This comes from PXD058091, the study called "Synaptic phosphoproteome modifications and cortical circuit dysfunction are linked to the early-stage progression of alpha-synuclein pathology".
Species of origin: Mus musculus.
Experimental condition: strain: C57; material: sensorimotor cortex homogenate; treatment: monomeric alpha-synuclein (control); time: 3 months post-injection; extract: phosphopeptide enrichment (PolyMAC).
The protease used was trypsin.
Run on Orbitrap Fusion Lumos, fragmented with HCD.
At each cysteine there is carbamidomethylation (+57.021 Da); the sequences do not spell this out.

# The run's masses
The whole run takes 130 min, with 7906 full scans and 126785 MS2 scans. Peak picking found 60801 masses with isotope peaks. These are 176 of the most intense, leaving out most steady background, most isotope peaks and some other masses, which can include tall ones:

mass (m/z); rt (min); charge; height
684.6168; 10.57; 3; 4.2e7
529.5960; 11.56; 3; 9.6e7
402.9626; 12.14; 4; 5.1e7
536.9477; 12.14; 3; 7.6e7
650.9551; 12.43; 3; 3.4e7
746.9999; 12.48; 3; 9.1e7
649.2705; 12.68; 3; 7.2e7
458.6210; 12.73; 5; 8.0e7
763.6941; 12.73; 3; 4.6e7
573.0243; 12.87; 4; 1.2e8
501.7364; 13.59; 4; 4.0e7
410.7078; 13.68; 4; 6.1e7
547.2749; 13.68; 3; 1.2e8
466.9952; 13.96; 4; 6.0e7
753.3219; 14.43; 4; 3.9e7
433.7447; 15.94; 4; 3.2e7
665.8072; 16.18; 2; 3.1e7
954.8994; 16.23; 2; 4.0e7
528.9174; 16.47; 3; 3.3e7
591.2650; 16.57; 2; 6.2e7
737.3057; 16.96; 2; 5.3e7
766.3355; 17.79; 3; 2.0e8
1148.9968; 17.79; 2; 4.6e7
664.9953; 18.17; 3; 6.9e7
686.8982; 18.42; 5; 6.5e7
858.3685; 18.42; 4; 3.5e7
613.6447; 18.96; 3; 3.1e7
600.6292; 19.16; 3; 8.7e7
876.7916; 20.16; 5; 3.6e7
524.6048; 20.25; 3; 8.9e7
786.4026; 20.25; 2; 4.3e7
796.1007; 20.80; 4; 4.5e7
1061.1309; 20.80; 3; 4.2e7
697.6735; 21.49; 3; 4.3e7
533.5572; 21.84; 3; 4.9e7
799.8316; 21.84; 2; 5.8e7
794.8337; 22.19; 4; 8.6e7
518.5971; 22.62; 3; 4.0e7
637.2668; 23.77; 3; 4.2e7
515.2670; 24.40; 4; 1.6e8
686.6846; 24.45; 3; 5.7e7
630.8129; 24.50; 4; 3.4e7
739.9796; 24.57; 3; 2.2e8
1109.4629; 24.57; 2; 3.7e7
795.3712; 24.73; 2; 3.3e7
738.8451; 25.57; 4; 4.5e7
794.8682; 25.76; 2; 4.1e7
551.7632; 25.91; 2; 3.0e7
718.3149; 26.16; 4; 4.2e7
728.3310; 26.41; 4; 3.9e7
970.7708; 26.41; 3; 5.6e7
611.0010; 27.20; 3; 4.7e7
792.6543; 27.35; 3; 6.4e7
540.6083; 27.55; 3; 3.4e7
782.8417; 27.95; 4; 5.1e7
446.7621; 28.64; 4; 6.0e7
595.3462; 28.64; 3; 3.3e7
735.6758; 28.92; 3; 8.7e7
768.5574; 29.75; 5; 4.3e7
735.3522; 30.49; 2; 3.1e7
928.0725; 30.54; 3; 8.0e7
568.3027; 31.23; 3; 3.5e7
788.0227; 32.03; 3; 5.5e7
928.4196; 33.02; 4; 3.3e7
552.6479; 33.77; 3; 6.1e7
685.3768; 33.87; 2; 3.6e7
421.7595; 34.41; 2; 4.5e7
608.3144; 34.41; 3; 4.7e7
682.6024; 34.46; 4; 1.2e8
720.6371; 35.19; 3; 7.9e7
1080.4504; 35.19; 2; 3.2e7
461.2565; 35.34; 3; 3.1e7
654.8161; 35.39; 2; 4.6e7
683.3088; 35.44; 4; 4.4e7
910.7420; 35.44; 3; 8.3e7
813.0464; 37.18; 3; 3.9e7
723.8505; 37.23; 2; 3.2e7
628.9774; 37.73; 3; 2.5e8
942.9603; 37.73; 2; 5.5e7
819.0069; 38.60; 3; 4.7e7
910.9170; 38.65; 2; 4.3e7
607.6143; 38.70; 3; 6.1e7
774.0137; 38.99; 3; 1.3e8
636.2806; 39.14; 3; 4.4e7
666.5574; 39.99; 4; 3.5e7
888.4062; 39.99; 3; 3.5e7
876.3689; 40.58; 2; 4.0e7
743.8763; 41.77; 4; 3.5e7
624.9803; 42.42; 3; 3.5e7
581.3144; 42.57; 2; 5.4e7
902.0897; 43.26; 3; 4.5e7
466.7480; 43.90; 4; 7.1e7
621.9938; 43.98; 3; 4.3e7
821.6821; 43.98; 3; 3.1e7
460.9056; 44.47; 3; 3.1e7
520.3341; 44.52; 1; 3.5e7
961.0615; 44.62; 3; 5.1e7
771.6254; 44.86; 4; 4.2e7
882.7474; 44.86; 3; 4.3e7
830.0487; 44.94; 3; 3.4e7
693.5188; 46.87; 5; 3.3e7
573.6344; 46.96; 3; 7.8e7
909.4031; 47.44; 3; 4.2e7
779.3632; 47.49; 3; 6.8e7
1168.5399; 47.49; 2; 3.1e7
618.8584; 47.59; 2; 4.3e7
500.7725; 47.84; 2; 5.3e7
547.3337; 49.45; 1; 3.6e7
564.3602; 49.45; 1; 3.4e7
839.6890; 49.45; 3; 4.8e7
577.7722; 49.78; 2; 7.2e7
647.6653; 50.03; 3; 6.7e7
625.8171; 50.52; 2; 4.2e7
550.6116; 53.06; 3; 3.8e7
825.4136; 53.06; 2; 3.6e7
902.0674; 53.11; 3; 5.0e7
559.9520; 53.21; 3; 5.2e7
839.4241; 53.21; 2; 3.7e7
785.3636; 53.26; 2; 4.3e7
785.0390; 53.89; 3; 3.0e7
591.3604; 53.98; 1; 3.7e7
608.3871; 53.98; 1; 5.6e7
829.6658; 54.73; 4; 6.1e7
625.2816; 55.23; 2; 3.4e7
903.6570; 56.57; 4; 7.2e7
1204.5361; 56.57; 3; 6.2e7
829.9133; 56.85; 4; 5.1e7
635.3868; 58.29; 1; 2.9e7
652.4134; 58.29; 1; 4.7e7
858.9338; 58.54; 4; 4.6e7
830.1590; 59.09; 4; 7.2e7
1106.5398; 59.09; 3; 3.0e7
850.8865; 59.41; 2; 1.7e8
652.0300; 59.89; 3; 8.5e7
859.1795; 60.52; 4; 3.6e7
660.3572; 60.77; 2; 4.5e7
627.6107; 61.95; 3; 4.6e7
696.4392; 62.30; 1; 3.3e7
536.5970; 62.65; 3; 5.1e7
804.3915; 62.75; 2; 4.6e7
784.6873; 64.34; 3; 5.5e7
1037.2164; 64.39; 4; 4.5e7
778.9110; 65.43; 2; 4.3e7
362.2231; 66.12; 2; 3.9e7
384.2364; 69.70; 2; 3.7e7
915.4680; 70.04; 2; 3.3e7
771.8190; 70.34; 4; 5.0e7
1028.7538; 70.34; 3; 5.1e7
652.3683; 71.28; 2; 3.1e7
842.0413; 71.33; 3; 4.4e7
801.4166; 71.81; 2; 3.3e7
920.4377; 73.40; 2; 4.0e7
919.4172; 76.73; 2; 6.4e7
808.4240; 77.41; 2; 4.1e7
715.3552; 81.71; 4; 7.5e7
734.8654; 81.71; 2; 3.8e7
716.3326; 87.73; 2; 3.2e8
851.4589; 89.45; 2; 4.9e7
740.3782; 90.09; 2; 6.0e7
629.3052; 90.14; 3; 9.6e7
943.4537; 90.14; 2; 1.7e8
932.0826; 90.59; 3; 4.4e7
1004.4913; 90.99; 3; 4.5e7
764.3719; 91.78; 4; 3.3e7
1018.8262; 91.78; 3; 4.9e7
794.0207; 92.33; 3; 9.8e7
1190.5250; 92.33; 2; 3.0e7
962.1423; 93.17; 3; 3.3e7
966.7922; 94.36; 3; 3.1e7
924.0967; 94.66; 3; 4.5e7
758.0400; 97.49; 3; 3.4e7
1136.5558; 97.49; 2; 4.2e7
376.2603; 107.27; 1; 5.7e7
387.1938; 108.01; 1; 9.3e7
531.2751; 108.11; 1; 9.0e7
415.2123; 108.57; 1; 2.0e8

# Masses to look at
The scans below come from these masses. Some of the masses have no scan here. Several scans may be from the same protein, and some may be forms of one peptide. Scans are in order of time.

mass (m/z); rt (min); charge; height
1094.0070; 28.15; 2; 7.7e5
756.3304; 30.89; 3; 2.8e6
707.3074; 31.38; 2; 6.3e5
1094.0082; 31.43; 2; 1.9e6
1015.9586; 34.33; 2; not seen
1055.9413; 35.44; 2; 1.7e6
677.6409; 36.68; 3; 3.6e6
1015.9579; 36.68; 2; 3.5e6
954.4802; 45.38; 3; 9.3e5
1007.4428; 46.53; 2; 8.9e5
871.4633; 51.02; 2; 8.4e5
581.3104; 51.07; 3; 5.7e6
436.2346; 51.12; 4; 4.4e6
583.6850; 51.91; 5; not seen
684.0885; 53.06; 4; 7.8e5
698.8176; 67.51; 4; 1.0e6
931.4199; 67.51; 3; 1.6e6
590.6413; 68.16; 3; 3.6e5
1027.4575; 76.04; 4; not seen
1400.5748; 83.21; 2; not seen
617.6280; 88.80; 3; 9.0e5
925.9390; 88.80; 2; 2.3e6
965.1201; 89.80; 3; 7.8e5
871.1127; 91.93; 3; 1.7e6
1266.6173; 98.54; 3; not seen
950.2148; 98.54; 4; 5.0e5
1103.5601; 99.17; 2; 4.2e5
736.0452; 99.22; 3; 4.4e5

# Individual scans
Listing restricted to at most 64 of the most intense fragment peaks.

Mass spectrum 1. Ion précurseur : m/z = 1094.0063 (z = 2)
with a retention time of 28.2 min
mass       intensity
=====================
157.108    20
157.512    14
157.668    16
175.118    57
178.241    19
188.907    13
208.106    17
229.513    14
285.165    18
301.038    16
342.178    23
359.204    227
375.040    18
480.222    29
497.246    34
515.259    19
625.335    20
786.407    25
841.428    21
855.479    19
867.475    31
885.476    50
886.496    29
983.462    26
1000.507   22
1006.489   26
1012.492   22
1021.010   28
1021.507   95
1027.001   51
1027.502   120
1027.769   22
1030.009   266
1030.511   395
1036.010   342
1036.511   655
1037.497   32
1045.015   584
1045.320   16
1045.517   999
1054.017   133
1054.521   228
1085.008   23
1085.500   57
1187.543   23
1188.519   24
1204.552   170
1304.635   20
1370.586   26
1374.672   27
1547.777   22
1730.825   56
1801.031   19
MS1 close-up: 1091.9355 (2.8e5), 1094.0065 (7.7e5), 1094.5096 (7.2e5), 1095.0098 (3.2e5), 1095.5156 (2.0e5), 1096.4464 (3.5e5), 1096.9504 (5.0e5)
Peptide call: RQSSVTSQSQDVASLSS(ph)PSR
How sure: medium, 75%
Next best: RQSSVTSQSQDVASLS(ph)SPSR (very low, 10%)
Source protein: Calcium-transporting ATPase (Atp2b2, S4R1C4)
Annotated peaks, assuming the first: 1045.517 prec-H3PO4++ isotope | 1045.015 prec-H3PO4++ | 359.204 y_3 | 1204.552 b_11 | 175.118 y_1 | 1085.500 prec-NH3++ | 1730.825 b_17-H3PO4 | 885.476 y_9-H3PO4 | 1374.672 b_13 | 983.462 y_9 | 786.407 y_8-H3PO4 | 342.178 y_3-NH3 | 1187.543 b_11-NH3 | 1085.008 prec-H2O++ | 1000.507 y_10-H3PO4 | 157.108 y_1-H2O | 515.259 y_5-H3PO4 | 285.165 b_2

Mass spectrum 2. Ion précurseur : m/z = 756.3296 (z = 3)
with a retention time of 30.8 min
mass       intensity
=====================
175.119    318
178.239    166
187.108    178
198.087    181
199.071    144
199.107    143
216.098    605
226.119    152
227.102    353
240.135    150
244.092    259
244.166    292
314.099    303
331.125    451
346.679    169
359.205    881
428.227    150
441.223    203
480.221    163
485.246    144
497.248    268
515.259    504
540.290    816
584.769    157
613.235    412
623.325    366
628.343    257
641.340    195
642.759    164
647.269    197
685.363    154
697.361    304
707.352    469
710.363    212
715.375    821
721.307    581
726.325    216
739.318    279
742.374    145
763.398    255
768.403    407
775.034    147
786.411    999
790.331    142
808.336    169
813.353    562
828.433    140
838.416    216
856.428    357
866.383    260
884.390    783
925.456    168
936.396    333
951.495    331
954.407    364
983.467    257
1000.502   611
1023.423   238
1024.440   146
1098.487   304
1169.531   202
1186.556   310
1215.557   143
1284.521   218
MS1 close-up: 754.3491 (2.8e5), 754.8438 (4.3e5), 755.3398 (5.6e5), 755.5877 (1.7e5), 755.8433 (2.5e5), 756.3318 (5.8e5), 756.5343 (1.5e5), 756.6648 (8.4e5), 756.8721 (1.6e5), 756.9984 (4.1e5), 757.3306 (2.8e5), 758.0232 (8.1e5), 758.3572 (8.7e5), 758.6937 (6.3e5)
Peptide call: RQSS(ph)VTSQSQDVASLSS(ph)PSR
How sure: low, 60%
Next best: RQS(ph)SVTSQSQDVASLSS(ph)PSR (very low, 35%)
Source protein: Calcium-transporting ATPase (Atp2b2, S4R1C4)
Annotated peaks, assuming the first: 786.411 y_8-H3PO4 | 359.205 y_3 | 715.375 y_7-H3PO4 | 540.290 b_5-H3PO4 | 884.390 y_8 | 1000.502 y_10-H3PO4 | 216.098 internal QS | 721.307 y_13++ | 813.353 y_7 | 515.259 y_5-H3PO4 | 331.125 internal SQD | 613.235 y_5 | 954.407 b_8 | 856.428 b_8-H3PO4 | 936.396 b_8-H2O | 175.119 y_1 | 1186.556 b_11-H3PO4 | 1098.487 y_10 | 739.318 b_6 | 866.383 y_8-H2O | 244.092 internal QD | 628.343 y_6-H3PO4 | 983.467 y_9 | 1023.423 b_9-H2O | 1284.521 b_11 | 726.325 y_6 | 441.223 b_4-H3PO4 | 641.340 b_6-H3PO4 | 198.087 internal QS-H2O | 808.336 b_7-H2O | 642.759 b_11++ | 428.227 y_4-H3PO4

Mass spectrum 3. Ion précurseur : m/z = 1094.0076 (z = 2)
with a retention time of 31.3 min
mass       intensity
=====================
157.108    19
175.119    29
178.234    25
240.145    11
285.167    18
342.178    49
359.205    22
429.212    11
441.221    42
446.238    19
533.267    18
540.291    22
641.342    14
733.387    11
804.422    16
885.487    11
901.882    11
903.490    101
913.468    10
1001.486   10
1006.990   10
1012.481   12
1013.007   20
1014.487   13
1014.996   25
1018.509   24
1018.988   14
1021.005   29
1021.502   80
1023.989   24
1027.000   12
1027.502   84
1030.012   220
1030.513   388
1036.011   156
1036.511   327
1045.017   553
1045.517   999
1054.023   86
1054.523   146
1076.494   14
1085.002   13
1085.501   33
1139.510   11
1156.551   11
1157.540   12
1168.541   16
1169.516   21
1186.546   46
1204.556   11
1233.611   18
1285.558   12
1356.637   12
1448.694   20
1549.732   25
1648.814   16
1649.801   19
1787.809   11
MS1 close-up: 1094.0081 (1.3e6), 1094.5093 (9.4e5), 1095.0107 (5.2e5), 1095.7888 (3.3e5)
Peptide call: RQSS(ph)VTSQSQDVASLSSPSR
How sure: low, 55%
Next best: RQS(ph)SVTSQSQDVASLSSPSR (low, 40%)
Source protein: Calcium-transporting ATPase (Atp2b2, S4R1C4)
Annotated peaks, assuming the first: 1045.517 prec-H3PO4++ isotope | 1045.017 prec-H3PO4++ | 903.490 y_9 | 342.178 y_3-NH3 | 1186.546 b_11-H3PO4 | 441.221 b_4-H3PO4 | 1085.501 prec-NH3++ | 175.119 y_1 | 1549.732 y_15 | 1018.509 y_10 | 359.205 y_3 | 540.291 b_5-H3PO4 | 1448.694 y_14 | 157.108 y_1-H2O | 446.238 y_4 | 1233.611 y_12 | 285.167 b_2 | 533.267 y_5 | 1648.814 y_16 | 804.422 y_8 | 641.342 b_6-H3PO4 | 1085.002 prec-H2O++ | 1356.637 b_13-H3PO4 | 733.387 y_7 | 885.487 y_9-H2O | 429.212 y_4-NH3 | 1001.486 y_10-NH3

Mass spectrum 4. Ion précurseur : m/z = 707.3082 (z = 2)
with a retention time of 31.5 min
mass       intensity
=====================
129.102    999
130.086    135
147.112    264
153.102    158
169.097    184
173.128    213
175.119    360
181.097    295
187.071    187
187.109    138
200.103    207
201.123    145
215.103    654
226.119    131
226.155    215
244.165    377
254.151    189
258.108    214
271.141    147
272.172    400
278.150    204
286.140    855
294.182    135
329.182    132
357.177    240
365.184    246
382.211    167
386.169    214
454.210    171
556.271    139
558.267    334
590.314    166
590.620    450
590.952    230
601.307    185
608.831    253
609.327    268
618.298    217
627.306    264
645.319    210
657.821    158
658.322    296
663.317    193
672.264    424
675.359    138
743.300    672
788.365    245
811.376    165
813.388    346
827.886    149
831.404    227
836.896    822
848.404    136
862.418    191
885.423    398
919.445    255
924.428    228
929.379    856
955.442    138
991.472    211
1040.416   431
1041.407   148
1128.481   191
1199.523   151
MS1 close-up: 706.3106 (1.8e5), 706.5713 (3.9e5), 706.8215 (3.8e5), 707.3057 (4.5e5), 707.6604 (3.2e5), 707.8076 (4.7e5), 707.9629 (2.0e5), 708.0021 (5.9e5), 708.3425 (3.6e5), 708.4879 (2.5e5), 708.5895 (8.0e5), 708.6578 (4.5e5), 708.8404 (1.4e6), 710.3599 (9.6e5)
Peptide call: VDAAQWASSSS(ph)PK
How sure: low, 60%
Next best: VDAAQWASSS(ph)SPK (very low, 20%); VDAAQWASS(ph)SSPK (very low, 10%)
Source protein: Isoform 2 of Interactor protein for cytohesin exchange factors 1 (Ipcef1, Q5DU31-2)
Annotated peaks, assuming the first: 129.102 y_1-H2O | 929.379 y_8 | 286.140 b_3 | 743.300 y_7 | 215.103 b_2 | 1040.416 y_9-NH3 | 672.264 y_6 | 244.165 y_2 | 658.322 prec-H3PO4++ | 147.112 y_1 | 357.177 b_4 | 831.404 y_8-H3PO4 | 226.155 y_2-H2O | 258.108 internal DAA | 386.169 internal DAAQ | 645.319 y_7-H3PO4 | 1128.481 y_10 | 811.376 b_8-H2O | 1199.523 y_11 | 271.141 internal AAQ | 187.109 a_2 | 130.086 y_1-NH3 | 329.182 a_4

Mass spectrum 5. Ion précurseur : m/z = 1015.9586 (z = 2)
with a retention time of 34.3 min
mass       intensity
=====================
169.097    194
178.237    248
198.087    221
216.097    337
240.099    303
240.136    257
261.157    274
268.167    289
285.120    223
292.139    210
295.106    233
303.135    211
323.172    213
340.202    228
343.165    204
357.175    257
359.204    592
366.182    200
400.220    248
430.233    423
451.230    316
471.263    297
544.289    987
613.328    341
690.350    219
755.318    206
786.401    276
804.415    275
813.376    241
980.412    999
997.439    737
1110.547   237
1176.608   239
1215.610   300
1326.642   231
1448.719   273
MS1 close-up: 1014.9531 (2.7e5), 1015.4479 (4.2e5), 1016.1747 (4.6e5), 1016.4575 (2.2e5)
Peptide call: QSSVTSQSQDVASLSS(ph)PSR
How sure: medium, 70%
Next best: QSSVTSQSQDVAS(ph)LSSPSR (very low, 5%); QSSVTSQSQDVASLS(ph)SPSR (very low, 5%); QSSVTSQS(ph)QDVASLSSPSR (very low, 5%)
Source protein: Calcium-transporting ATPase (Atp2b2, S4R1C4)
Annotated peaks, assuming the first: 359.204 y_3 | 216.097 b_2 | 1215.610 y_12-H3PO4 | 786.401 y_8-H3PO4 | 285.120 b_3-H2O | 198.087 b_2-H2O | 303.135 b_3

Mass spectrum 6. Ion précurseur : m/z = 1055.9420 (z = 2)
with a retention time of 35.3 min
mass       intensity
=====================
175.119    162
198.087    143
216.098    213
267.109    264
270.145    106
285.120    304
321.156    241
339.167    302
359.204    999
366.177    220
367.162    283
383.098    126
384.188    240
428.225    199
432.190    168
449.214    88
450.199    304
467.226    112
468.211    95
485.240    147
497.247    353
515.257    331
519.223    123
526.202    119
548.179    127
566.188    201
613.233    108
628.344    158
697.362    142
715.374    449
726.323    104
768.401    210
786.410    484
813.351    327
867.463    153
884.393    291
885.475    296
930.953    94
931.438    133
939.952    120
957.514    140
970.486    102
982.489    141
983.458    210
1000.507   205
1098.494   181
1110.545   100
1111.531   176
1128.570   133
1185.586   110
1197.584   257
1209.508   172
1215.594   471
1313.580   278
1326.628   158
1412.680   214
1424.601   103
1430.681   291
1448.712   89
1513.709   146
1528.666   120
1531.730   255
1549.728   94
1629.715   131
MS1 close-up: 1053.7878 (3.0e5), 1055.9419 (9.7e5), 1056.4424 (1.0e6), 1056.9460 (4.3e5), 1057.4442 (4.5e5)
Peptide call: QSS(ph)VTSQSQDVASLSS(ph)PSR
How sure: medium, 80%
Next best: QS(ph)SVTSQSQDVASLSS(ph)PSR (very low, 15%)
Source protein: Calcium-transporting ATPase (Atp2b2, S4R1C4)
Annotated peaks, assuming the first: 359.204 y_3 | 786.410 y_8-H3PO4 | 1215.594 y_12-H3PO4 | 715.374 y_7-H3PO4 | 515.257 y_5-H3PO4 | 813.351 y_7 | 285.120 b_3-H3PO4 | 885.475 y_9-H3PO4 | 884.393 y_8 | 1430.681 y_14-H3PO4 | 1313.580 y_12 | 1531.730 y_15-H3PO4 | 384.188 b_4-H3PO4 | 216.098 b_2 | 983.458 y_9 | 1000.507 y_10-H3PO4 | 566.188 b_5-NH3 | 428.225 y_4-H3PO4 | 1098.494 y_10 | 1209.508 y_11-NH3 | 175.119 y_1 | 628.344 y_6-H3PO4 | 485.240 b_5-H3PO4 | 198.087 b_2-H2O | 1128.570 y_11-H3PO4 | 1629.715 y_15 | 383.098 b_3 | 1528.666 y_14 | 526.202 y_4 | 613.233 y_5 | 726.323 y_6 | 1424.601 y_13-NH3

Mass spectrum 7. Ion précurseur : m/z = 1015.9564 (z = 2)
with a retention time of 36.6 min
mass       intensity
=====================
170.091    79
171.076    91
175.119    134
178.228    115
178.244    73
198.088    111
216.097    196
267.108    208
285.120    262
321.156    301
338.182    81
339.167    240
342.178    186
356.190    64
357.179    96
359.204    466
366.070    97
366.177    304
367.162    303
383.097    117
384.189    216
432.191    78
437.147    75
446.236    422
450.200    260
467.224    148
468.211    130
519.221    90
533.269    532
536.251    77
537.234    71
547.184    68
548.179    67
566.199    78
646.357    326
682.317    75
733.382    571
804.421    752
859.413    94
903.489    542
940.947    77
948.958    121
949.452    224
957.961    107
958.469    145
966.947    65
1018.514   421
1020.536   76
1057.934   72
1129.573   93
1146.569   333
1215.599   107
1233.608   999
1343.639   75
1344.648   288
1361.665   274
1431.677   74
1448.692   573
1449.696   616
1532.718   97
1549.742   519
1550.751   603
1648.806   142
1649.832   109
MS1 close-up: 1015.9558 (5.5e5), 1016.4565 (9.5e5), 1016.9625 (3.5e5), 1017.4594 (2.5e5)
Peptide call: QSS(ph)VTSQSQDVASLSSPSR
How sure: fairly high, 85%
Next best: QS(ph)SVTSQSQDVASLSSPSR (very low, 10%)
Source protein: Calcium-transporting ATPase (Atp2b2, S4R1C4)
Annotated peaks, assuming the first: 1233.608 y_12 | 804.421 y_8 | 1449.696 y_14 isotope | 1550.751 y_15 isotope | 1448.692 y_14 | 733.382 y_7 | 903.489 y_9 | 533.269 y_5 | 1549.742 y_15 | 359.204 y_3 | 446.236 y_4 | 1018.514 y_10 | 1146.569 y_11 | 646.357 y_6 | 1344.648 y_13-NH3 | 1361.665 y_13 | 285.120 b_3-H3PO4 | 384.189 b_4-H3PO4 | 216.097 b_2 | 342.178 y_3-NH3 | 1648.806 y_16 | 175.119 y_1 | 383.097 b_3 | 198.088 b_2-H2O | 1215.599 y_12-H2O | 1532.718 y_15-NH3 | 366.070 b_3-NH3 | 859.413 y_17-H3PO4++ | 1431.677 y_14-NH3

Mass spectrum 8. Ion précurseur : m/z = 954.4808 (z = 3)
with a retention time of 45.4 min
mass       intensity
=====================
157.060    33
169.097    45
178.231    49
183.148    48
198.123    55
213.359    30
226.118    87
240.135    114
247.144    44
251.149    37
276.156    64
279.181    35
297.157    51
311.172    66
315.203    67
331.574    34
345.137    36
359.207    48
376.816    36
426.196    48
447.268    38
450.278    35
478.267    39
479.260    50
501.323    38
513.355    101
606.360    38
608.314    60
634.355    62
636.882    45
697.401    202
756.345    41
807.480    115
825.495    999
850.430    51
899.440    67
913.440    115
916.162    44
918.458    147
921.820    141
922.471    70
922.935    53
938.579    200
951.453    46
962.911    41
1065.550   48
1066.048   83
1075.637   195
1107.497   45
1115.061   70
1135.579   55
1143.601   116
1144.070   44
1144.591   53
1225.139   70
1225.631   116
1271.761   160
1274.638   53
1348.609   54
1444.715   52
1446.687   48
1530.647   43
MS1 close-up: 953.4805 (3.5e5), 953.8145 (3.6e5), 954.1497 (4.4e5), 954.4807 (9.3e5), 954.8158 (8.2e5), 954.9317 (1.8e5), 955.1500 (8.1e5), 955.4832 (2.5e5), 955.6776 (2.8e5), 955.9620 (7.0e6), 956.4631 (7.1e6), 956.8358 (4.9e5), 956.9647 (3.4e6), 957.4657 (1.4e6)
Peptide call: KSVYGVTDETQSQS(ph)PVHIPSQPIRK
How sure: medium, 75%
Next best: KSVYGVTDETQS(ph)QSPVHIPSQPIRK (very low, 10%)
Source protein: Regulator of G-protein signaling 6 (Rgs6, Q9Z2H2)
Annotated peaks, assuming the first: 825.495 y_7 | 938.579 y_8 | 1075.637 y_9 | 1271.761 y_11 | 921.820 prec-H3PO4+++ | 1225.631 y_22-H3PO4++ isotope | 1143.601 y_21-H3PO4++ | 913.440 b_17-H3PO4++ | 807.480 y_7-H2O | 513.355 y_4 | 226.118 internal QP | 1066.048 y_19-H3PO4++ isotope | 1225.139 y_22-H3PO4++ | 315.203 b_3 | 634.355 b_6 | 198.123 b_2-H2O | 850.430 b_8 | 1065.550 y_19-H3PO4++ | 478.267 b_4 | 447.268 internal PVHI | 606.360 a_6 | 251.149 internal HI

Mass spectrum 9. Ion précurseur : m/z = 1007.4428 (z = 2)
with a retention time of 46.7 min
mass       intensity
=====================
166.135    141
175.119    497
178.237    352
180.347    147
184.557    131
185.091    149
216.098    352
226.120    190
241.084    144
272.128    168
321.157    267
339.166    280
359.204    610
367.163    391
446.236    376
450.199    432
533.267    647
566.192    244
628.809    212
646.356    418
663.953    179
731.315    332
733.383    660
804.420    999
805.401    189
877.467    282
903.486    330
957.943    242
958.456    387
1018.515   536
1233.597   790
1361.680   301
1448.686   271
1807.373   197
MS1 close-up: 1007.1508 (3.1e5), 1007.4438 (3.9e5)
Against scan 7, the neutral mass is about 17.03 Da lighter. Shared peaks include scan 7's y_5, y_6, y_7, y_8, y_9, y_10, y_12 and y_14.
Peptide call: (pyro)-QSS(ph)VTSQSQDVASLSSPSR
How sure: low, 60%
Next best: (pyro)-QS(ph)SVTSQSQDVASLSSPSR (very low, 20%); (pyro)-QSSVT(ph)SQSQDVASLSSPSR (very low, 15%)
Source protein: Calcium-transporting ATPase (Atp2b2, S4R1C4)
Annotated peaks, assuming the first: 804.420 y_8 | 1233.597 y_12 | 733.383 y_7 | 533.267 y_5 | 359.204 y_3 | 1018.515 y_10 | 175.119 y_1 | 646.356 y_6 | 367.163 b_4-H3PO4 | 958.456 prec-H3PO4++ | 446.236 y_4 | 216.098 internal SQ | 903.486 y_9 | 1448.686 y_14 | 185.091 internal SP

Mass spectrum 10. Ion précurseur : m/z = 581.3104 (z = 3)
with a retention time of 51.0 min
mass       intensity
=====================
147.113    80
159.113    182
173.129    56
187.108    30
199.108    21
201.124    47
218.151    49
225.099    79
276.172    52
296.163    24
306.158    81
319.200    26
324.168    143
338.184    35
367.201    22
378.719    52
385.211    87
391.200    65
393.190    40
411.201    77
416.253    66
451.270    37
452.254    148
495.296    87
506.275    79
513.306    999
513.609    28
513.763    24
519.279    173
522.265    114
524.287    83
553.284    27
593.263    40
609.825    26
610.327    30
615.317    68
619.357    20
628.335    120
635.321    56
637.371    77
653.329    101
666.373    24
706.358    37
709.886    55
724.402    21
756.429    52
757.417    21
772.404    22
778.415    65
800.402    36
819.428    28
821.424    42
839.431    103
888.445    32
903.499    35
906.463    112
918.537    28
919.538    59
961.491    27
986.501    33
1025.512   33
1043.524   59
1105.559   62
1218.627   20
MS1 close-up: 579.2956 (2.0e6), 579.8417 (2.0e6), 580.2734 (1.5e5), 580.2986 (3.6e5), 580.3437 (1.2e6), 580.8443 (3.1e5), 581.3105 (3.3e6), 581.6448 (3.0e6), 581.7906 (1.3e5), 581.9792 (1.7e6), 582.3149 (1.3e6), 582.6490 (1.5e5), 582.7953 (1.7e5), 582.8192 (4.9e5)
Peptide call: SVHSLISDFKDPPTAK
How sure: high, 99%
Source protein: Syntaxin-binding protein 1 (Stxbp1, O08599)
Annotated peaks: 513.306 y_5 | 159.113 a_2 | 519.279 y_14+++ | 452.254 y_8++ | 324.168 b_3 | 628.335 y_6 | 839.431 b_8 | 495.296 y_5-H2O | 524.287 b_5 | 306.158 b_3-H2O | 147.113 y_1 | 225.099 internal HS | 506.275 b_5-H2O | 411.201 b_4 | 637.371 b_6 | 615.317 b_11++ | 416.253 y_4 | 391.200 internal DFK | 778.415 y_14++ | 1105.559 y_10 | 709.886 y_13++ | 756.429 y_7 | 276.172 internal FK | 378.719 y_7++ | 218.151 y_2 | 201.124 y_2-NH3 | 821.424 b_8-H2O | 393.190 b_4-H2O | 451.270 internal HSLI | 903.499 y_8 | 338.184 internal HSL | 986.501 b_9 | 610.327 y_6-H2O | 187.108 b_2 | 819.428 y_15-NH3++ | 553.284 y_10++ | 609.825 y_11++ | 319.200 y_3 | 296.163 internal PPT | 666.373 y_12++ | 367.201 internal PPTA | 199.108 internal PT | 724.402 b_7 | 619.357 b_6-H2O

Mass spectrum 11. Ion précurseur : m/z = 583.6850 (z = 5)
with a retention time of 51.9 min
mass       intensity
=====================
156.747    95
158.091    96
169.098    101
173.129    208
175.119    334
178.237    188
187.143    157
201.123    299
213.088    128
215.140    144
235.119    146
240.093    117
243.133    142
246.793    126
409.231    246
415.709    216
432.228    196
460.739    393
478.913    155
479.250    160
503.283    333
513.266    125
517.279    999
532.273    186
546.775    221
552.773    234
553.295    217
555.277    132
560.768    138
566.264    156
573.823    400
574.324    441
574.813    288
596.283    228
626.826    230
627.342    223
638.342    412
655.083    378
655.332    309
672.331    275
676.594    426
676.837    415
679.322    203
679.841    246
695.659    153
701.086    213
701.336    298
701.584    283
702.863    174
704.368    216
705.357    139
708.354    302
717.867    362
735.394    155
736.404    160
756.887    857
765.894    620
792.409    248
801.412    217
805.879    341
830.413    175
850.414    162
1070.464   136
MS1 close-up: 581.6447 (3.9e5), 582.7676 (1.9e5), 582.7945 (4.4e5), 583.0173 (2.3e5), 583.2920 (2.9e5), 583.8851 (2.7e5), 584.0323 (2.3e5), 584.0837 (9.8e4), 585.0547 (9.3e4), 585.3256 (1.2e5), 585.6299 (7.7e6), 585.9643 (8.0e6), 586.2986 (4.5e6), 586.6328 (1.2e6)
Peptide call: unknown

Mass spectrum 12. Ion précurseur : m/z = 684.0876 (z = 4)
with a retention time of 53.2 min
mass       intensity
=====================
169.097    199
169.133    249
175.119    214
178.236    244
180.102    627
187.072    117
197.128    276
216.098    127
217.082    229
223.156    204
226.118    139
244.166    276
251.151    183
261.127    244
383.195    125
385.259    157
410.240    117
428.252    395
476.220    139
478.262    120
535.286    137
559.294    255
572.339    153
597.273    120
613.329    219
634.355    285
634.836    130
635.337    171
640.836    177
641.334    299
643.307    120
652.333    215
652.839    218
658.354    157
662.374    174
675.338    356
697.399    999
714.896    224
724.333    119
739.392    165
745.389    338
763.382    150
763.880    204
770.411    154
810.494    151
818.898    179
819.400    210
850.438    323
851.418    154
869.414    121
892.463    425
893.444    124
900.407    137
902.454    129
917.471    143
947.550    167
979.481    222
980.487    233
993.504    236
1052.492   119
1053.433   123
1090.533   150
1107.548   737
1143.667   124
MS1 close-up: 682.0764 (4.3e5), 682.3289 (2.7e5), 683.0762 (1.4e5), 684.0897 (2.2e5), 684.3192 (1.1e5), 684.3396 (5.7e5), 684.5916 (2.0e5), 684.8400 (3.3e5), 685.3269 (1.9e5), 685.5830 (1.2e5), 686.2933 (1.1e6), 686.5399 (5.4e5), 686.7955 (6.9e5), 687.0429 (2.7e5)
Peptide call: KSVYGVTDETQSQS(ph)PVHIPSQPIR
How sure: medium, 75%
Next best: KSVYGVTDETQS(ph)QSPVHIPSQPIR (very low, 20%)
Source protein: Regulator of G-protein signaling 6 (Rgs6, Q9Z2H2)
Annotated peaks, assuming the first: 697.399 y_6 | 850.438 b_8 | 634.355 b_6 | 980.487 b_9 isotope | 979.481 b_9 | 175.119 y_1 | 819.400 y_14-NH3++ isotope | 763.880 y_13++ isotope | 818.898 y_14-NH3++ | 947.550 y_8 | 385.259 y_3 | 572.339 y_10++ | 810.494 y_7 | 763.382 y_13++ | 535.286 b_5 | 1143.667 y_10 | 869.414 y_15-NH3++ | 478.262 b_4
Probable co-eluting peptide: IM(ox)NTFSVMPSPK (2+, m/z 684.34): 244.166 y_2 | 261.127 b_2 | 428.252 y_4 | 476.220 b_4 | 559.294 y_5 | 745.389 y_7 | 892.463 y_8 | 993.504 y_9 | 1107.548 y_10

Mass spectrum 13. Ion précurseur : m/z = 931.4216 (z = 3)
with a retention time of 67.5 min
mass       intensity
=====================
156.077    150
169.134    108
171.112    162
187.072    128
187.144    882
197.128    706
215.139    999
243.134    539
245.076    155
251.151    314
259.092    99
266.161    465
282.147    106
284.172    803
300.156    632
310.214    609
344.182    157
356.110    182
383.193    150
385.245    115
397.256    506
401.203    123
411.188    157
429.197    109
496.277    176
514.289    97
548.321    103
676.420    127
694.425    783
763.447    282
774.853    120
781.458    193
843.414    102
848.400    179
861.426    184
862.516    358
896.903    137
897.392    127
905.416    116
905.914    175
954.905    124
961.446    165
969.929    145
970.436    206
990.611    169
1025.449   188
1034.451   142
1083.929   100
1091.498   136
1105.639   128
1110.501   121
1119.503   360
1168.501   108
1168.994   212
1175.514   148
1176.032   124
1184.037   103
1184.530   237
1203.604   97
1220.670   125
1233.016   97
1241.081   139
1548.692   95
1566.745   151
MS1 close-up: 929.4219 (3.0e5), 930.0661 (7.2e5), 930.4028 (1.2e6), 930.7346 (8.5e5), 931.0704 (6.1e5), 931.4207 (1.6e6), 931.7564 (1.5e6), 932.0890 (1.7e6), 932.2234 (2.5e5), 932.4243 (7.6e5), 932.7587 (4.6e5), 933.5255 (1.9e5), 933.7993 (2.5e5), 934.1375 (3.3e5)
Peptide call: LTLEGLEEDEDDDDDKVS(ph)PTVLHK
How sure: high, 98%
Source protein: Glycerophosphocholine phosphodiesterase GPCPD1 (Gpcpd1, Q8C0L9)
Annotated peaks: 215.139 b_2 | 187.144 a_2 | 284.172 y_2 | 694.425 y_6 | 197.128 b_2-H2O | 300.156 internal LEG | 310.214 b_3-H2O | 243.134 internal LE | 397.256 y_3 | 266.161 y_2-H2O | 1119.503 y_20-H3PO4++ | 862.516 y_8-H3PO4 | 251.151 internal LH | 763.447 y_7-H3PO4 | 1184.530 y_21-H3PO4++ isotope | 1168.994 y_20++ isotope | 970.436 y_17-H3PO4++ isotope | 861.426 y_7 | 496.277 b_5-H2O | 905.914 y_16-H3PO4++ isotope | 990.611 y_9-H3PO4 | 171.112 internal GL | 344.182 internal TLE | 245.076 internal ED | 969.929 y_17-H3PO4++ | 1034.451 y_18-H3PO4++ | 1105.639 y_10-H3PO4 | 187.072 internal EG | 676.420 y_6-H2O | 1220.670 y_11-H3PO4 | 401.203 internal TLEG | 774.853 y_13++ | 905.416 y_16-H3PO4++ | 429.197 internal EGLE | 1168.501 y_20++ | 282.147 internal LEG-H2O | 548.321 internal PTVLH | 1184.037 y_21-H3PO4++ | 843.414 y_7-H2O | 259.092 internal EE | 1233.016 y_21++ | 514.289 b_5 | 1203.604 y_10 | 1548.692 y_13

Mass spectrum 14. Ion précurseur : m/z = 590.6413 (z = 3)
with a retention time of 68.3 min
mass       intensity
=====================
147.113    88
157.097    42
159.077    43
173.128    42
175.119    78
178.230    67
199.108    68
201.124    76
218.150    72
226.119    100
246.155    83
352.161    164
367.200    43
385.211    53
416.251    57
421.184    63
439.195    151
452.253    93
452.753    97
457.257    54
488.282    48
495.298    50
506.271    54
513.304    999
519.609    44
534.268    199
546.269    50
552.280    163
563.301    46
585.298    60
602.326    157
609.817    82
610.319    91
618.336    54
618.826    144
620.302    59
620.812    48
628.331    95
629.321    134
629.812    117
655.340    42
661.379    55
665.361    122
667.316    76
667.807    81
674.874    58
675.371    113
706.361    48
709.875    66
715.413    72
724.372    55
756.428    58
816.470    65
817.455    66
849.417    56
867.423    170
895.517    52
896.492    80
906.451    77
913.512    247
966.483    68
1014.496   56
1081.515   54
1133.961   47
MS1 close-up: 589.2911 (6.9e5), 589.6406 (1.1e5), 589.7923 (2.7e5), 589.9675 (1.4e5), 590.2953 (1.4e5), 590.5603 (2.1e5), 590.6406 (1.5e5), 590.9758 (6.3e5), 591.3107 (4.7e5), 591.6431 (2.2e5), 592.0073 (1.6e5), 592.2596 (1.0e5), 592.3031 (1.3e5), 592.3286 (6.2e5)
Against scan 10, the neutral mass is about 27.99 Da heavier. Shared peaks include scan 10's y_2, y_4, y_5, y_6, y_7, y_8++, y_11++ and y_13++. Shifted by that mass: scan 10's b_3 to 352.161, b_4 to 439.195, b_5 to 552.280, b_6 to 665.361, b_8 to 867.423.
Peptide call: (fo)-SVHSLISDFKDPPTAK
How sure: fairly high, 90%
Source protein: Syntaxin-binding protein 1 (Stxbp1, O08599)
Annotated peaks: 513.304 y_5 | 534.268 b_5-H2O | 867.423 b_8 | 352.161 b_3 | 552.280 b_5 | 439.195 b_4 | 665.361 b_6 | 452.753 y_8++ isotope | 628.331 y_6 | 452.253 y_8++ | 610.319 y_6-H2O | 147.113 y_1 | 609.817 y_11++ | 201.124 y_2-NH3 | 218.150 y_2 | 199.108 internal PT | 709.875 y_13++ | 421.184 b_4-H2O | 620.302 b_11-H2O++ | 756.428 y_7 | 416.251 y_4 | 849.417 b_8-H2O | 1014.496 b_9 | 495.298 y_5-H2O | 367.200 internal PPTA

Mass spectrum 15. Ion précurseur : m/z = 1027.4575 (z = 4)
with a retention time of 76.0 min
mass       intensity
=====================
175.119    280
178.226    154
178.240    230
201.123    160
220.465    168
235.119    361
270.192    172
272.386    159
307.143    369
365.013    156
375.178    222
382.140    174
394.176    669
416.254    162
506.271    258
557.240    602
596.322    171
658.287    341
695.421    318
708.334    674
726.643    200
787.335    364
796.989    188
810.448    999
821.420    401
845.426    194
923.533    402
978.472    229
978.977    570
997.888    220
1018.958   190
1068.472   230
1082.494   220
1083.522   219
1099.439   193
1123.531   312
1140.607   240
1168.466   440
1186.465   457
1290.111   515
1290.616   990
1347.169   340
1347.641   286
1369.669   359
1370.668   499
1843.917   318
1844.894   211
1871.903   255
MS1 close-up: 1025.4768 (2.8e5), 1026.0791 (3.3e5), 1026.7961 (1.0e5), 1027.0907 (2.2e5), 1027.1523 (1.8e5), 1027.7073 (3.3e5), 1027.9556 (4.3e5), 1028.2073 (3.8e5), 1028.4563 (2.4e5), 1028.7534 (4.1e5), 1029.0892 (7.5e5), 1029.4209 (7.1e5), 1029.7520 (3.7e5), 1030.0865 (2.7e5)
Peptide call: IRQPSIDLTDDDQTSSVPHSAISDIMSS(ph)DQETYSCK
How sure: medium, 80%
Next best: IRQPSIDLTDDDQTSSVPHSAISDIMS(ph)SDQETYSCK (very low, 10%)
Source protein: Centrosomal protein of 170 kDa (Cep170, Q6A065)
Annotated peaks, assuming the first: 810.448 b_7 | 1290.616 b_24++ isotope | 394.176 y_3 | 557.240 y_4 | 1290.111 b_24++ | 1370.668 b_12 isotope | 1186.465 y_10-H3PO4 | 923.533 b_8 | 307.143 y_2 | 787.335 y_6 | 1369.669 b_12 | 658.287 y_5 | 1843.917 a_17 | 695.421 b_6 | 1123.531 b_21-H2O++ | 506.271 internal PHSAI | 1871.903 b_17 | 1099.439 y_9-H3PO4 | 270.192 b_2

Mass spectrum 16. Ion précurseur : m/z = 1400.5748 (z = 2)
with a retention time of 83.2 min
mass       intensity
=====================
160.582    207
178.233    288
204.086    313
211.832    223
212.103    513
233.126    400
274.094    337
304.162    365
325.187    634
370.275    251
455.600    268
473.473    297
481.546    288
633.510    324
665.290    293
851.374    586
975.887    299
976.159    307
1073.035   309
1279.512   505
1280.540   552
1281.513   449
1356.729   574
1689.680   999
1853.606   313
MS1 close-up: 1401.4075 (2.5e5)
Peptide call: YTPYPNLYPDQS(ph)PSEDWTMEER picked at isotope +2
How sure: low, 50%
Source protein: H(+)/Cl(-) exchange transporter 6 (Clcn6, O35454), if the peptide is right
Annotated peaks: 851.374 y_6 | 1279.512 y_10 | 304.162 y_2 | 665.290 y_5

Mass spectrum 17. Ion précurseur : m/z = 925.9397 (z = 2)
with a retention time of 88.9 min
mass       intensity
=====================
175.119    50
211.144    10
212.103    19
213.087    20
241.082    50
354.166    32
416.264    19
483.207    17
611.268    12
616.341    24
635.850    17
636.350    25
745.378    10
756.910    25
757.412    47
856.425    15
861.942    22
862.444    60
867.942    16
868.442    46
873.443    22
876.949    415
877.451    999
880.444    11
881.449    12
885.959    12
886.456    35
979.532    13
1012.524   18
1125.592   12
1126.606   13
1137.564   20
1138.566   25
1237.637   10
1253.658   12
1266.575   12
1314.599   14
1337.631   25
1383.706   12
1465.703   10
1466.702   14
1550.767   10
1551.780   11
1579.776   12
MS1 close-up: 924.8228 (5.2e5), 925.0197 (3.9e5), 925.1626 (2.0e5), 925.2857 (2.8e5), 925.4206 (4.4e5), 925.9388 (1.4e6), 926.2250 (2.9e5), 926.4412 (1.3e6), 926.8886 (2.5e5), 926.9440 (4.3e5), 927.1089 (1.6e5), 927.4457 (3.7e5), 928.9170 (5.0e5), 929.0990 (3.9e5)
Peptide call: (ac)-S(ph)ELEQLRQEAEQLR
How sure: high, 99%
Source protein: Guanine nucleotide-binding protein G(I)/G(S)/G(T) subunit beta-2 (Gnb2, P62880) (or a close relative)
Annotated peaks: 876.949 prec-H3PO4++ | 175.119 y_1 | 241.082 b_2-H3PO4 | 354.166 b_3-H3PO4 | 1337.631 b_11-H3PO4 | 756.910 y_12++ | 636.350 y_10++ isotope | 616.341 y_5 | 873.443 y_7 | 416.264 y_3 | 1012.524 y_8-NH3 | 635.850 y_10++ | 483.207 b_4-H3PO4 | 1466.702 b_12-H3PO4 isotope | 611.268 b_5-H3PO4 | 1253.658 y_10-NH3 | 1125.592 y_9-NH3 | 880.444 b_7-H3PO4 | 1465.703 b_12-H3PO4 | 745.378 y_6

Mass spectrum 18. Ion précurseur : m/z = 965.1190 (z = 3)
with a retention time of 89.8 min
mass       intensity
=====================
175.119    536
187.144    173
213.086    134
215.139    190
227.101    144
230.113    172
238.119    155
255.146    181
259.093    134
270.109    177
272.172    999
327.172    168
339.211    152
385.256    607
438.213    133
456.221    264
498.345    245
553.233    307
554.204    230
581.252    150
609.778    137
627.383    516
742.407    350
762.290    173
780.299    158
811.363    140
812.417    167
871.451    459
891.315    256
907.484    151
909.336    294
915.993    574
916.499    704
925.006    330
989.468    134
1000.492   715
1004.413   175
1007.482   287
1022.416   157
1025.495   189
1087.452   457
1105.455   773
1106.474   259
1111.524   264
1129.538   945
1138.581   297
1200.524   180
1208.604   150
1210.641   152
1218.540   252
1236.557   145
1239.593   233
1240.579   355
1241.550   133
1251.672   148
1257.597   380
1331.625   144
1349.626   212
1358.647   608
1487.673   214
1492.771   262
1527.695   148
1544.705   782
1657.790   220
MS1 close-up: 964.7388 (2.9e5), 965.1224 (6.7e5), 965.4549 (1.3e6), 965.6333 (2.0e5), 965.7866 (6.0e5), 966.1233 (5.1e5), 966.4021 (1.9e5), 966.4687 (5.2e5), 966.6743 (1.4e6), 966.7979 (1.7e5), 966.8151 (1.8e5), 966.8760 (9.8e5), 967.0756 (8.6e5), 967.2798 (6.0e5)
Peptide call: ESRT(ph)PEELTILGETQEEEDEILPR
How sure: low, 55%
Next best: ES(ph)RTPEELTILGETQEEEDEILPR (low, 40%)
Source protein: H(+)/Cl(-) exchange transporter 6 (Clcn6, O35454)
Annotated peaks, assuming the first: 272.172 y_2 | 1129.538 y_9 | 1544.705 y_13 | 1105.455 b_9-H2O | 1000.492 y_8 | 1358.647 y_11 | 385.256 y_3 | 175.119 y_1 | 627.383 y_5 | 871.451 y_7 | 1257.597 y_10 | 1240.579 y_10-NH3 | 742.407 y_6 | 553.233 b_9-H2O++ | 1138.581 b_10-H3PO4 | 909.336 b_7 | 456.221 b_4-H3PO4 | 1111.524 y_9-H2O | 891.315 b_7-H2O | 1218.540 b_10-H2O | 498.345 y_4 | 1239.593 y_10-H2O | 554.204 b_4 | 1657.790 y_14 | 1487.673 y_12 | 1349.626 b_11 | 215.139 internal LT | 1025.495 b_9-H3PO4 | 255.146 y_2-NH3 | 1004.413 b_8-H2O | 187.144 internal LT-CO | 762.290 b_6-H2O | 230.113 internal TQ | 780.299 b_6 | 1022.416 b_8 | 1527.695 y_13-NH3 | 1251.672 b_11-H3PO4 | 1236.557 b_10 | 227.101 internal PE | 1331.625 b_11-H2O | 811.363 b_7-H3PO4 | 609.778 b_10-H2O++ | 259.093 internal EE

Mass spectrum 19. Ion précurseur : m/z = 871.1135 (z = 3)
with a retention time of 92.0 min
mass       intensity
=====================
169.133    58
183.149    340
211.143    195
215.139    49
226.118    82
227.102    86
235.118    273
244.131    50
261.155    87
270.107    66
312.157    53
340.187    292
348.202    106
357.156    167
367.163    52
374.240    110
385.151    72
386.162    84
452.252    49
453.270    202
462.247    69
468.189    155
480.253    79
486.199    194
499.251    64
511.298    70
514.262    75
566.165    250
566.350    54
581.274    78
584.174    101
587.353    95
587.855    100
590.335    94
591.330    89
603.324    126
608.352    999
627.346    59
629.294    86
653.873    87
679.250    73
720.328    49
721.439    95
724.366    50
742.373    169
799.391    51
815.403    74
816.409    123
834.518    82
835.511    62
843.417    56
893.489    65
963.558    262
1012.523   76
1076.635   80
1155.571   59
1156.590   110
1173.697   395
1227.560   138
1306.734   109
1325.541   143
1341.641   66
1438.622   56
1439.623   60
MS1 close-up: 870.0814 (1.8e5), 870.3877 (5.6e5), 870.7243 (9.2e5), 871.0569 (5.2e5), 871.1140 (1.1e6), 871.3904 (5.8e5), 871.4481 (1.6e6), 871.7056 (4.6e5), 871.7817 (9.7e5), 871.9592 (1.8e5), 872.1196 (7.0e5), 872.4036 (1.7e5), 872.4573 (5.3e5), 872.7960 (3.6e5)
Peptide call: (pyro)-QGS(ph)FTIDKPSSNIPIELIPHINK
How sure: fairly high, 85%
Next best: (pyro)-QGSFT(ph)IDKPSSNIPIELIPHINK (very low, 15%)
Source protein: Centrosomal protein of 170 kDa (Cep170, Q6A065)
Annotated peaks, assuming the first: 608.352 y_5 | 1173.697 y_10 | 183.149 internal IP-CO | 340.187 internal PIE | 235.118 internal PH | 963.558 y_8 | 566.165 b_5-H2O | 453.270 internal IPIE | 211.143 internal IP | 486.199 b_5-H3PO4 | 1325.541 b_12 | 1227.560 b_12-H3PO4 | 374.240 y_3 | 348.202 internal IPH | 584.174 b_5 | 587.855 y_10++ isotope | 721.439 y_6 | 587.353 y_10++ | 591.330 y_5-NH3 | 261.155 y_2 | 834.518 y_7 | 1076.635 y_9 | 679.250 b_6-H2O | 385.151 b_4-H3PO4 | 511.298 y_4 | 462.247 internal PHIN | 499.251 internal PSSNI | 1439.623 b_13 isotope | 1438.622 b_13 | 566.350 internal PIELI | 244.131 y_2-NH3 | 215.139 internal TI

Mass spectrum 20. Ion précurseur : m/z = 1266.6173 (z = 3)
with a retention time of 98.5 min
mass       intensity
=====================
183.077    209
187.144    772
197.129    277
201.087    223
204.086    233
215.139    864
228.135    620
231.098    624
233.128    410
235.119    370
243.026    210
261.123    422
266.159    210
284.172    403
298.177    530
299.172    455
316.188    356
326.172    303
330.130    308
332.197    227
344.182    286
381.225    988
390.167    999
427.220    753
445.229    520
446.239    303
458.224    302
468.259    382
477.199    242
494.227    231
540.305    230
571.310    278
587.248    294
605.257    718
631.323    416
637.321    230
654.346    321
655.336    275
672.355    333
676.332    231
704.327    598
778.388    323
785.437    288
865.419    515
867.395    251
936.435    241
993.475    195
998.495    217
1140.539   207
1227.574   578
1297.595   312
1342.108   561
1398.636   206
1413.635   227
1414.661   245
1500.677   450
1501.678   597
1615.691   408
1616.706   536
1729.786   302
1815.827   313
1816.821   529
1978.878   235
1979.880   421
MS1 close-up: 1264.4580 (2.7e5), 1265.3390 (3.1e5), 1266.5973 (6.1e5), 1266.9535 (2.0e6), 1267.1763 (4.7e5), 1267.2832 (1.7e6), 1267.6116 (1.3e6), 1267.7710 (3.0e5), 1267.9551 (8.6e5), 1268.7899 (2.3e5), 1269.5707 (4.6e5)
Peptide call: TLTEINIAFLPYESQVYSLDSADSFQSFYSPHK
How sure: high, 99%
Source protein: Syntaxin-binding protein 1 (Stxbp1, O08599)
Annotated peaks: 390.167 internal PYE | 381.225 y_3 | 215.139 b_2 | 187.144 a_2 | 427.220 b_4-H2O | 605.257 internal PYESQ | 231.098 internal TE | 228.135 internal IN | 704.327 internal PYESQV | 1501.678 y_13 isotope | 1227.574 y_10 | 1616.706 y_14 isotope | 298.177 b_3-H2O | 1816.821 y_16 isotope | 445.229 b_4 | 865.419 y_7 | 299.172 internal NIA | 1500.677 y_13 | 261.123 internal PY | 1979.880 y_17 isotope | 631.323 y_5 | 233.128 internal PY-CO | 1615.691 y_14 | 284.172 y_2 | 468.259 y_4 | 235.119 internal PH | 316.188 b_3 | 672.355 b_6 | 778.388 y_6 | 654.346 b_6-H2O | 1815.827 y_16 | 326.172 internal LTE-H2O | 446.239 internal NIAF | 458.224 internal TEIN | 785.437 b_7 | 344.182 internal LTE | 197.129 b_2-H2O | 655.336 b_6-NH3 | 477.199 internal PYES | 1978.878 y_17 | 540.305 b_5-H2O | 332.197 internal IAF | 1413.635 y_12 | 266.159 y_2-H2O | 1140.539 y_9 | 993.475 y_8

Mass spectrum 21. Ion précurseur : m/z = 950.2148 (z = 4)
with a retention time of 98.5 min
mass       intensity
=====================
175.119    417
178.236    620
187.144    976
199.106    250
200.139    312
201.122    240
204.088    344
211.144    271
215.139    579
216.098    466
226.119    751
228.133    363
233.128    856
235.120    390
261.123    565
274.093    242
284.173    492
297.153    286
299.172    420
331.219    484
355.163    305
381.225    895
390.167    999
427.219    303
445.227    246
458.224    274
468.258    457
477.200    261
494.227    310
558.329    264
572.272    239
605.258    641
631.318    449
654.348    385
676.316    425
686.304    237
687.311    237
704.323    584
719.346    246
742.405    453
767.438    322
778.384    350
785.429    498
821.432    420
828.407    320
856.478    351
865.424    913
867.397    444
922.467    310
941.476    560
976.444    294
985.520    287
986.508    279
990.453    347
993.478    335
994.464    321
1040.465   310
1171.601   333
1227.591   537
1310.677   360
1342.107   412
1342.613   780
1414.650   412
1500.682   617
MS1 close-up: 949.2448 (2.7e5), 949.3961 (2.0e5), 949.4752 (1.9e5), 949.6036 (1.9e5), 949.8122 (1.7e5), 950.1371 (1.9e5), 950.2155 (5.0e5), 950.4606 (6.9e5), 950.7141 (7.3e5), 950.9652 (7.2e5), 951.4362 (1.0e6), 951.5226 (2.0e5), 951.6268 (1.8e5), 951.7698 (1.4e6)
The same neutral mass as scan 20, at another charge and at about the same time. The peaks in common include scan 20's y_3, y_4, y_5, y_6, y_7, y_8, y_10 and y_13.
Peptide call: TLTEINIAFLPYESQVYSLDSADSFQSFYSPHK
How sure: fairly high, 90%
Source protein: Syntaxin-binding protein 1 (Stxbp1, O08599)
Annotated peaks: 390.167 internal PYE | 187.144 a_2 | 865.424 y_7 | 381.225 y_3 | 233.128 internal PY-CO | 1342.613 y_11 | 226.119 y_4-NH3++ | 605.258 internal PYESQ | 1500.682 y_13 | 704.323 internal PYESQV | 215.139 b_2 | 261.123 internal PY | 1227.591 y_10 | 785.429 b_7 | 284.173 y_2 | 216.098 internal SQ | 468.258 y_4 | 631.318 y_5 | 299.172 internal NIA | 235.120 internal PH | 654.348 b_6-H2O | 228.133 internal IN | 856.478 b_8 | 778.384 y_6 | 993.478 y_8 | 767.438 b_7-H2O | 200.139 internal IN-CO | 427.219 b_4-H2O | 976.444 y_8-NH3 | 985.520 b_9-H2O | 986.508 b_9-NH3 | 458.224 internal TEIN | 211.144 internal LP | 477.200 internal PYES | 445.227 b_4 | 201.122 internal SL

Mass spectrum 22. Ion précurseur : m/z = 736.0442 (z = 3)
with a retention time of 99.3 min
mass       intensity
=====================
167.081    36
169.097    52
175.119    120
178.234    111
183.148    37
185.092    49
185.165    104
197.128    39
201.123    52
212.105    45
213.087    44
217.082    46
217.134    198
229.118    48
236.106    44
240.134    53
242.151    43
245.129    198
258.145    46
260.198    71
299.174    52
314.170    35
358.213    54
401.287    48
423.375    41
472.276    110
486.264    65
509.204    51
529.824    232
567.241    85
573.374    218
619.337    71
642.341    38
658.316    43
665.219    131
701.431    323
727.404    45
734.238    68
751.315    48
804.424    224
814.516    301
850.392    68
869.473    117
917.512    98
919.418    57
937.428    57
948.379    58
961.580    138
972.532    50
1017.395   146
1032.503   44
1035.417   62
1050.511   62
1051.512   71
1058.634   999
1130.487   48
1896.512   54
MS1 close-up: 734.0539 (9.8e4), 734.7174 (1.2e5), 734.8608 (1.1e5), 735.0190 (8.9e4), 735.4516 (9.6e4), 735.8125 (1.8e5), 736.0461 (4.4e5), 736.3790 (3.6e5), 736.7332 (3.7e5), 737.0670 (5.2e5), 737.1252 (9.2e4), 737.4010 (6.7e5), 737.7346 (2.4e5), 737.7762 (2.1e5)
Peptide call: (pyro)-QKS(ph)EEPSVSLPFLQTALLR
How sure: high, 98%
Source protein: Centrosomal protein of 170 kDa (Cep170, Q6A065)
Annotated peaks: 1058.634 y_9 | 701.431 y_6 | 814.516 y_7 | 529.824 y_9++ | 573.374 y_5 | 217.134 internal PF-CO | 245.129 internal PF | 1017.395 b_9-H2O | 961.580 y_8 | 665.219 b_5 | 175.119 y_1 | 567.241 b_5-H3PO4 | 1051.512 b_10-H3PO4 isotope | 850.392 b_8-H3PO4 | 1050.511 b_10-H3PO4 | 1035.417 b_9 | 948.379 b_8 | 937.428 b_9-H3PO4 | 358.213 internal LPF | 240.134 b_2 | 201.123 internal SL | 509.204 b_9-H2O++ | 185.092 internal PS | 1130.487 b_10-H2O | 401.287 y_3 | 242.151 internal LQ | 167.081 internal PS-H2O

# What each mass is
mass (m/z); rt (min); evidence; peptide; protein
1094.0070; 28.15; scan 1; RQSSVTSQSQDVASLSS(ph)PSR (site uncertain); Atp2b2
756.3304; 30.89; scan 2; RQSS(ph)VTSQSQDVASLSS(ph)PSR (site uncertain); Atp2b2
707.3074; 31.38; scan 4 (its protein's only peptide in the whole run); VDAAQWASSSS(ph)PK (site uncertain); Ipcef1 (rests on one peptide)
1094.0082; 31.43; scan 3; RQSS(ph)VTSQSQDVASLSSPSR (site uncertain); Atp2b2
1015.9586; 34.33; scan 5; QSSVTSQSQDVASLSS(ph)PSR (site uncertain); Atp2b2
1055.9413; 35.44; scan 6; QSS(ph)VTSQSQDVASLSS(ph)PSR (site uncertain); Atp2b2
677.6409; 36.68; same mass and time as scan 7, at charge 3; QSS(ph)VTSQSQDVASLSSPSR (site uncertain); Atp2b2
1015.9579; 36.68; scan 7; QSS(ph)VTSQSQDVASLSSPSR (site uncertain); Atp2b2
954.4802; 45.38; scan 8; KSVYGVTDETQSQS(ph)PVHIPSQPIRK (site uncertain); Rgs6
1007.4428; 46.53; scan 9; (pyro)-QSS(ph)VTSQSQDVASLSSPSR (site uncertain); Atp2b2
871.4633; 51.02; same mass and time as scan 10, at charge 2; SVHSLISDFKDPPTAK; Stxbp1
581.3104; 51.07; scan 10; SVHSLISDFKDPPTAK; Stxbp1
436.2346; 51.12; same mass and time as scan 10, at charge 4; SVHSLISDFKDPPTAK; Stxbp1
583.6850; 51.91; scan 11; unlabelled; -
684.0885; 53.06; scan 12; KSVYGVTDETQSQS(ph)PVHIPSQPIR (site uncertain); Rgs6
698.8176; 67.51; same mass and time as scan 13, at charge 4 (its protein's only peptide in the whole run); LTLEGLEEDEDDDDDKVS(ph)PTVLHK; Gpcpd1 (rests on one peptide)
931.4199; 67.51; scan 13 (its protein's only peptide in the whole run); LTLEGLEEDEDDDDDKVS(ph)PTVLHK; Gpcpd1 (rests on one peptide)
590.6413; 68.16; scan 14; (fo)-SVHSLISDFKDPPTAK; Stxbp1
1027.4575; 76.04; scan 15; IRQPSIDLTDDDQTSSVPHSAISDIMSS(ph)DQETYSCK (site uncertain); Cep170
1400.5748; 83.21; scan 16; YTPYPNLYPDQS(ph)PSEDWTMEER picked at isotope +2 (uncertain); Clcn6, if the peptide is right
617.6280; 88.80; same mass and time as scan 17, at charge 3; (ac)-S(ph)ELEQLRQEAEQLR; Gnb2 (or a close relative)
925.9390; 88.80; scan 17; (ac)-S(ph)ELEQLRQEAEQLR; Gnb2 (or a close relative)
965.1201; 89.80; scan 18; ESRT(ph)PEELTILGETQEEEDEILPR (site uncertain); Clcn6
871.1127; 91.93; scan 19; (pyro)-QGS(ph)FTIDKPSSNIPIELIPHINK (site uncertain); Cep170
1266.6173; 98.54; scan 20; TLTEINIAFLPYESQVYSLDSADSFQSFYSPHK; Stxbp1
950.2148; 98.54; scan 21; TLTEINIAFLPYESQVYSLDSADSFQSFYSPHK; Stxbp1
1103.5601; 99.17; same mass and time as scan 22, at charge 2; (pyro)-QKS(ph)EEPSVSLPFLQTALLR; Cep170
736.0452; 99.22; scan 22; (pyro)-QKS(ph)EEPSVSLPFLQTALLR; Cep170

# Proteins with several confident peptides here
- Scans 1, 2, 3, 5, 6, 7 and 9: 2 peptides of Calcium-transporting ATPase (Atp2b2, S4R1C4). These scans cover residues 1114-1133 of its 1154 residues.
- Scans 8 and 12: 2 peptides of Regulator of G-protein signaling 6 (Rgs6, Q9Z2H2). These scans cover residues 231-255 of its 472 residues.
- Scans 10, 14, 20 and 21: 2 peptides of Syntaxin-binding protein 1 (Stxbp1, O08599). These scans cover residues 83-98 and 129-161 of its 594 residues.
- Scans 15, 19 and 22: 3 peptides of Centrosomal protein of 170 kDa (Cep170, Q6A065). These scans cover residues 441-459, 827-849 and 1004-1039 of its 1588 residues.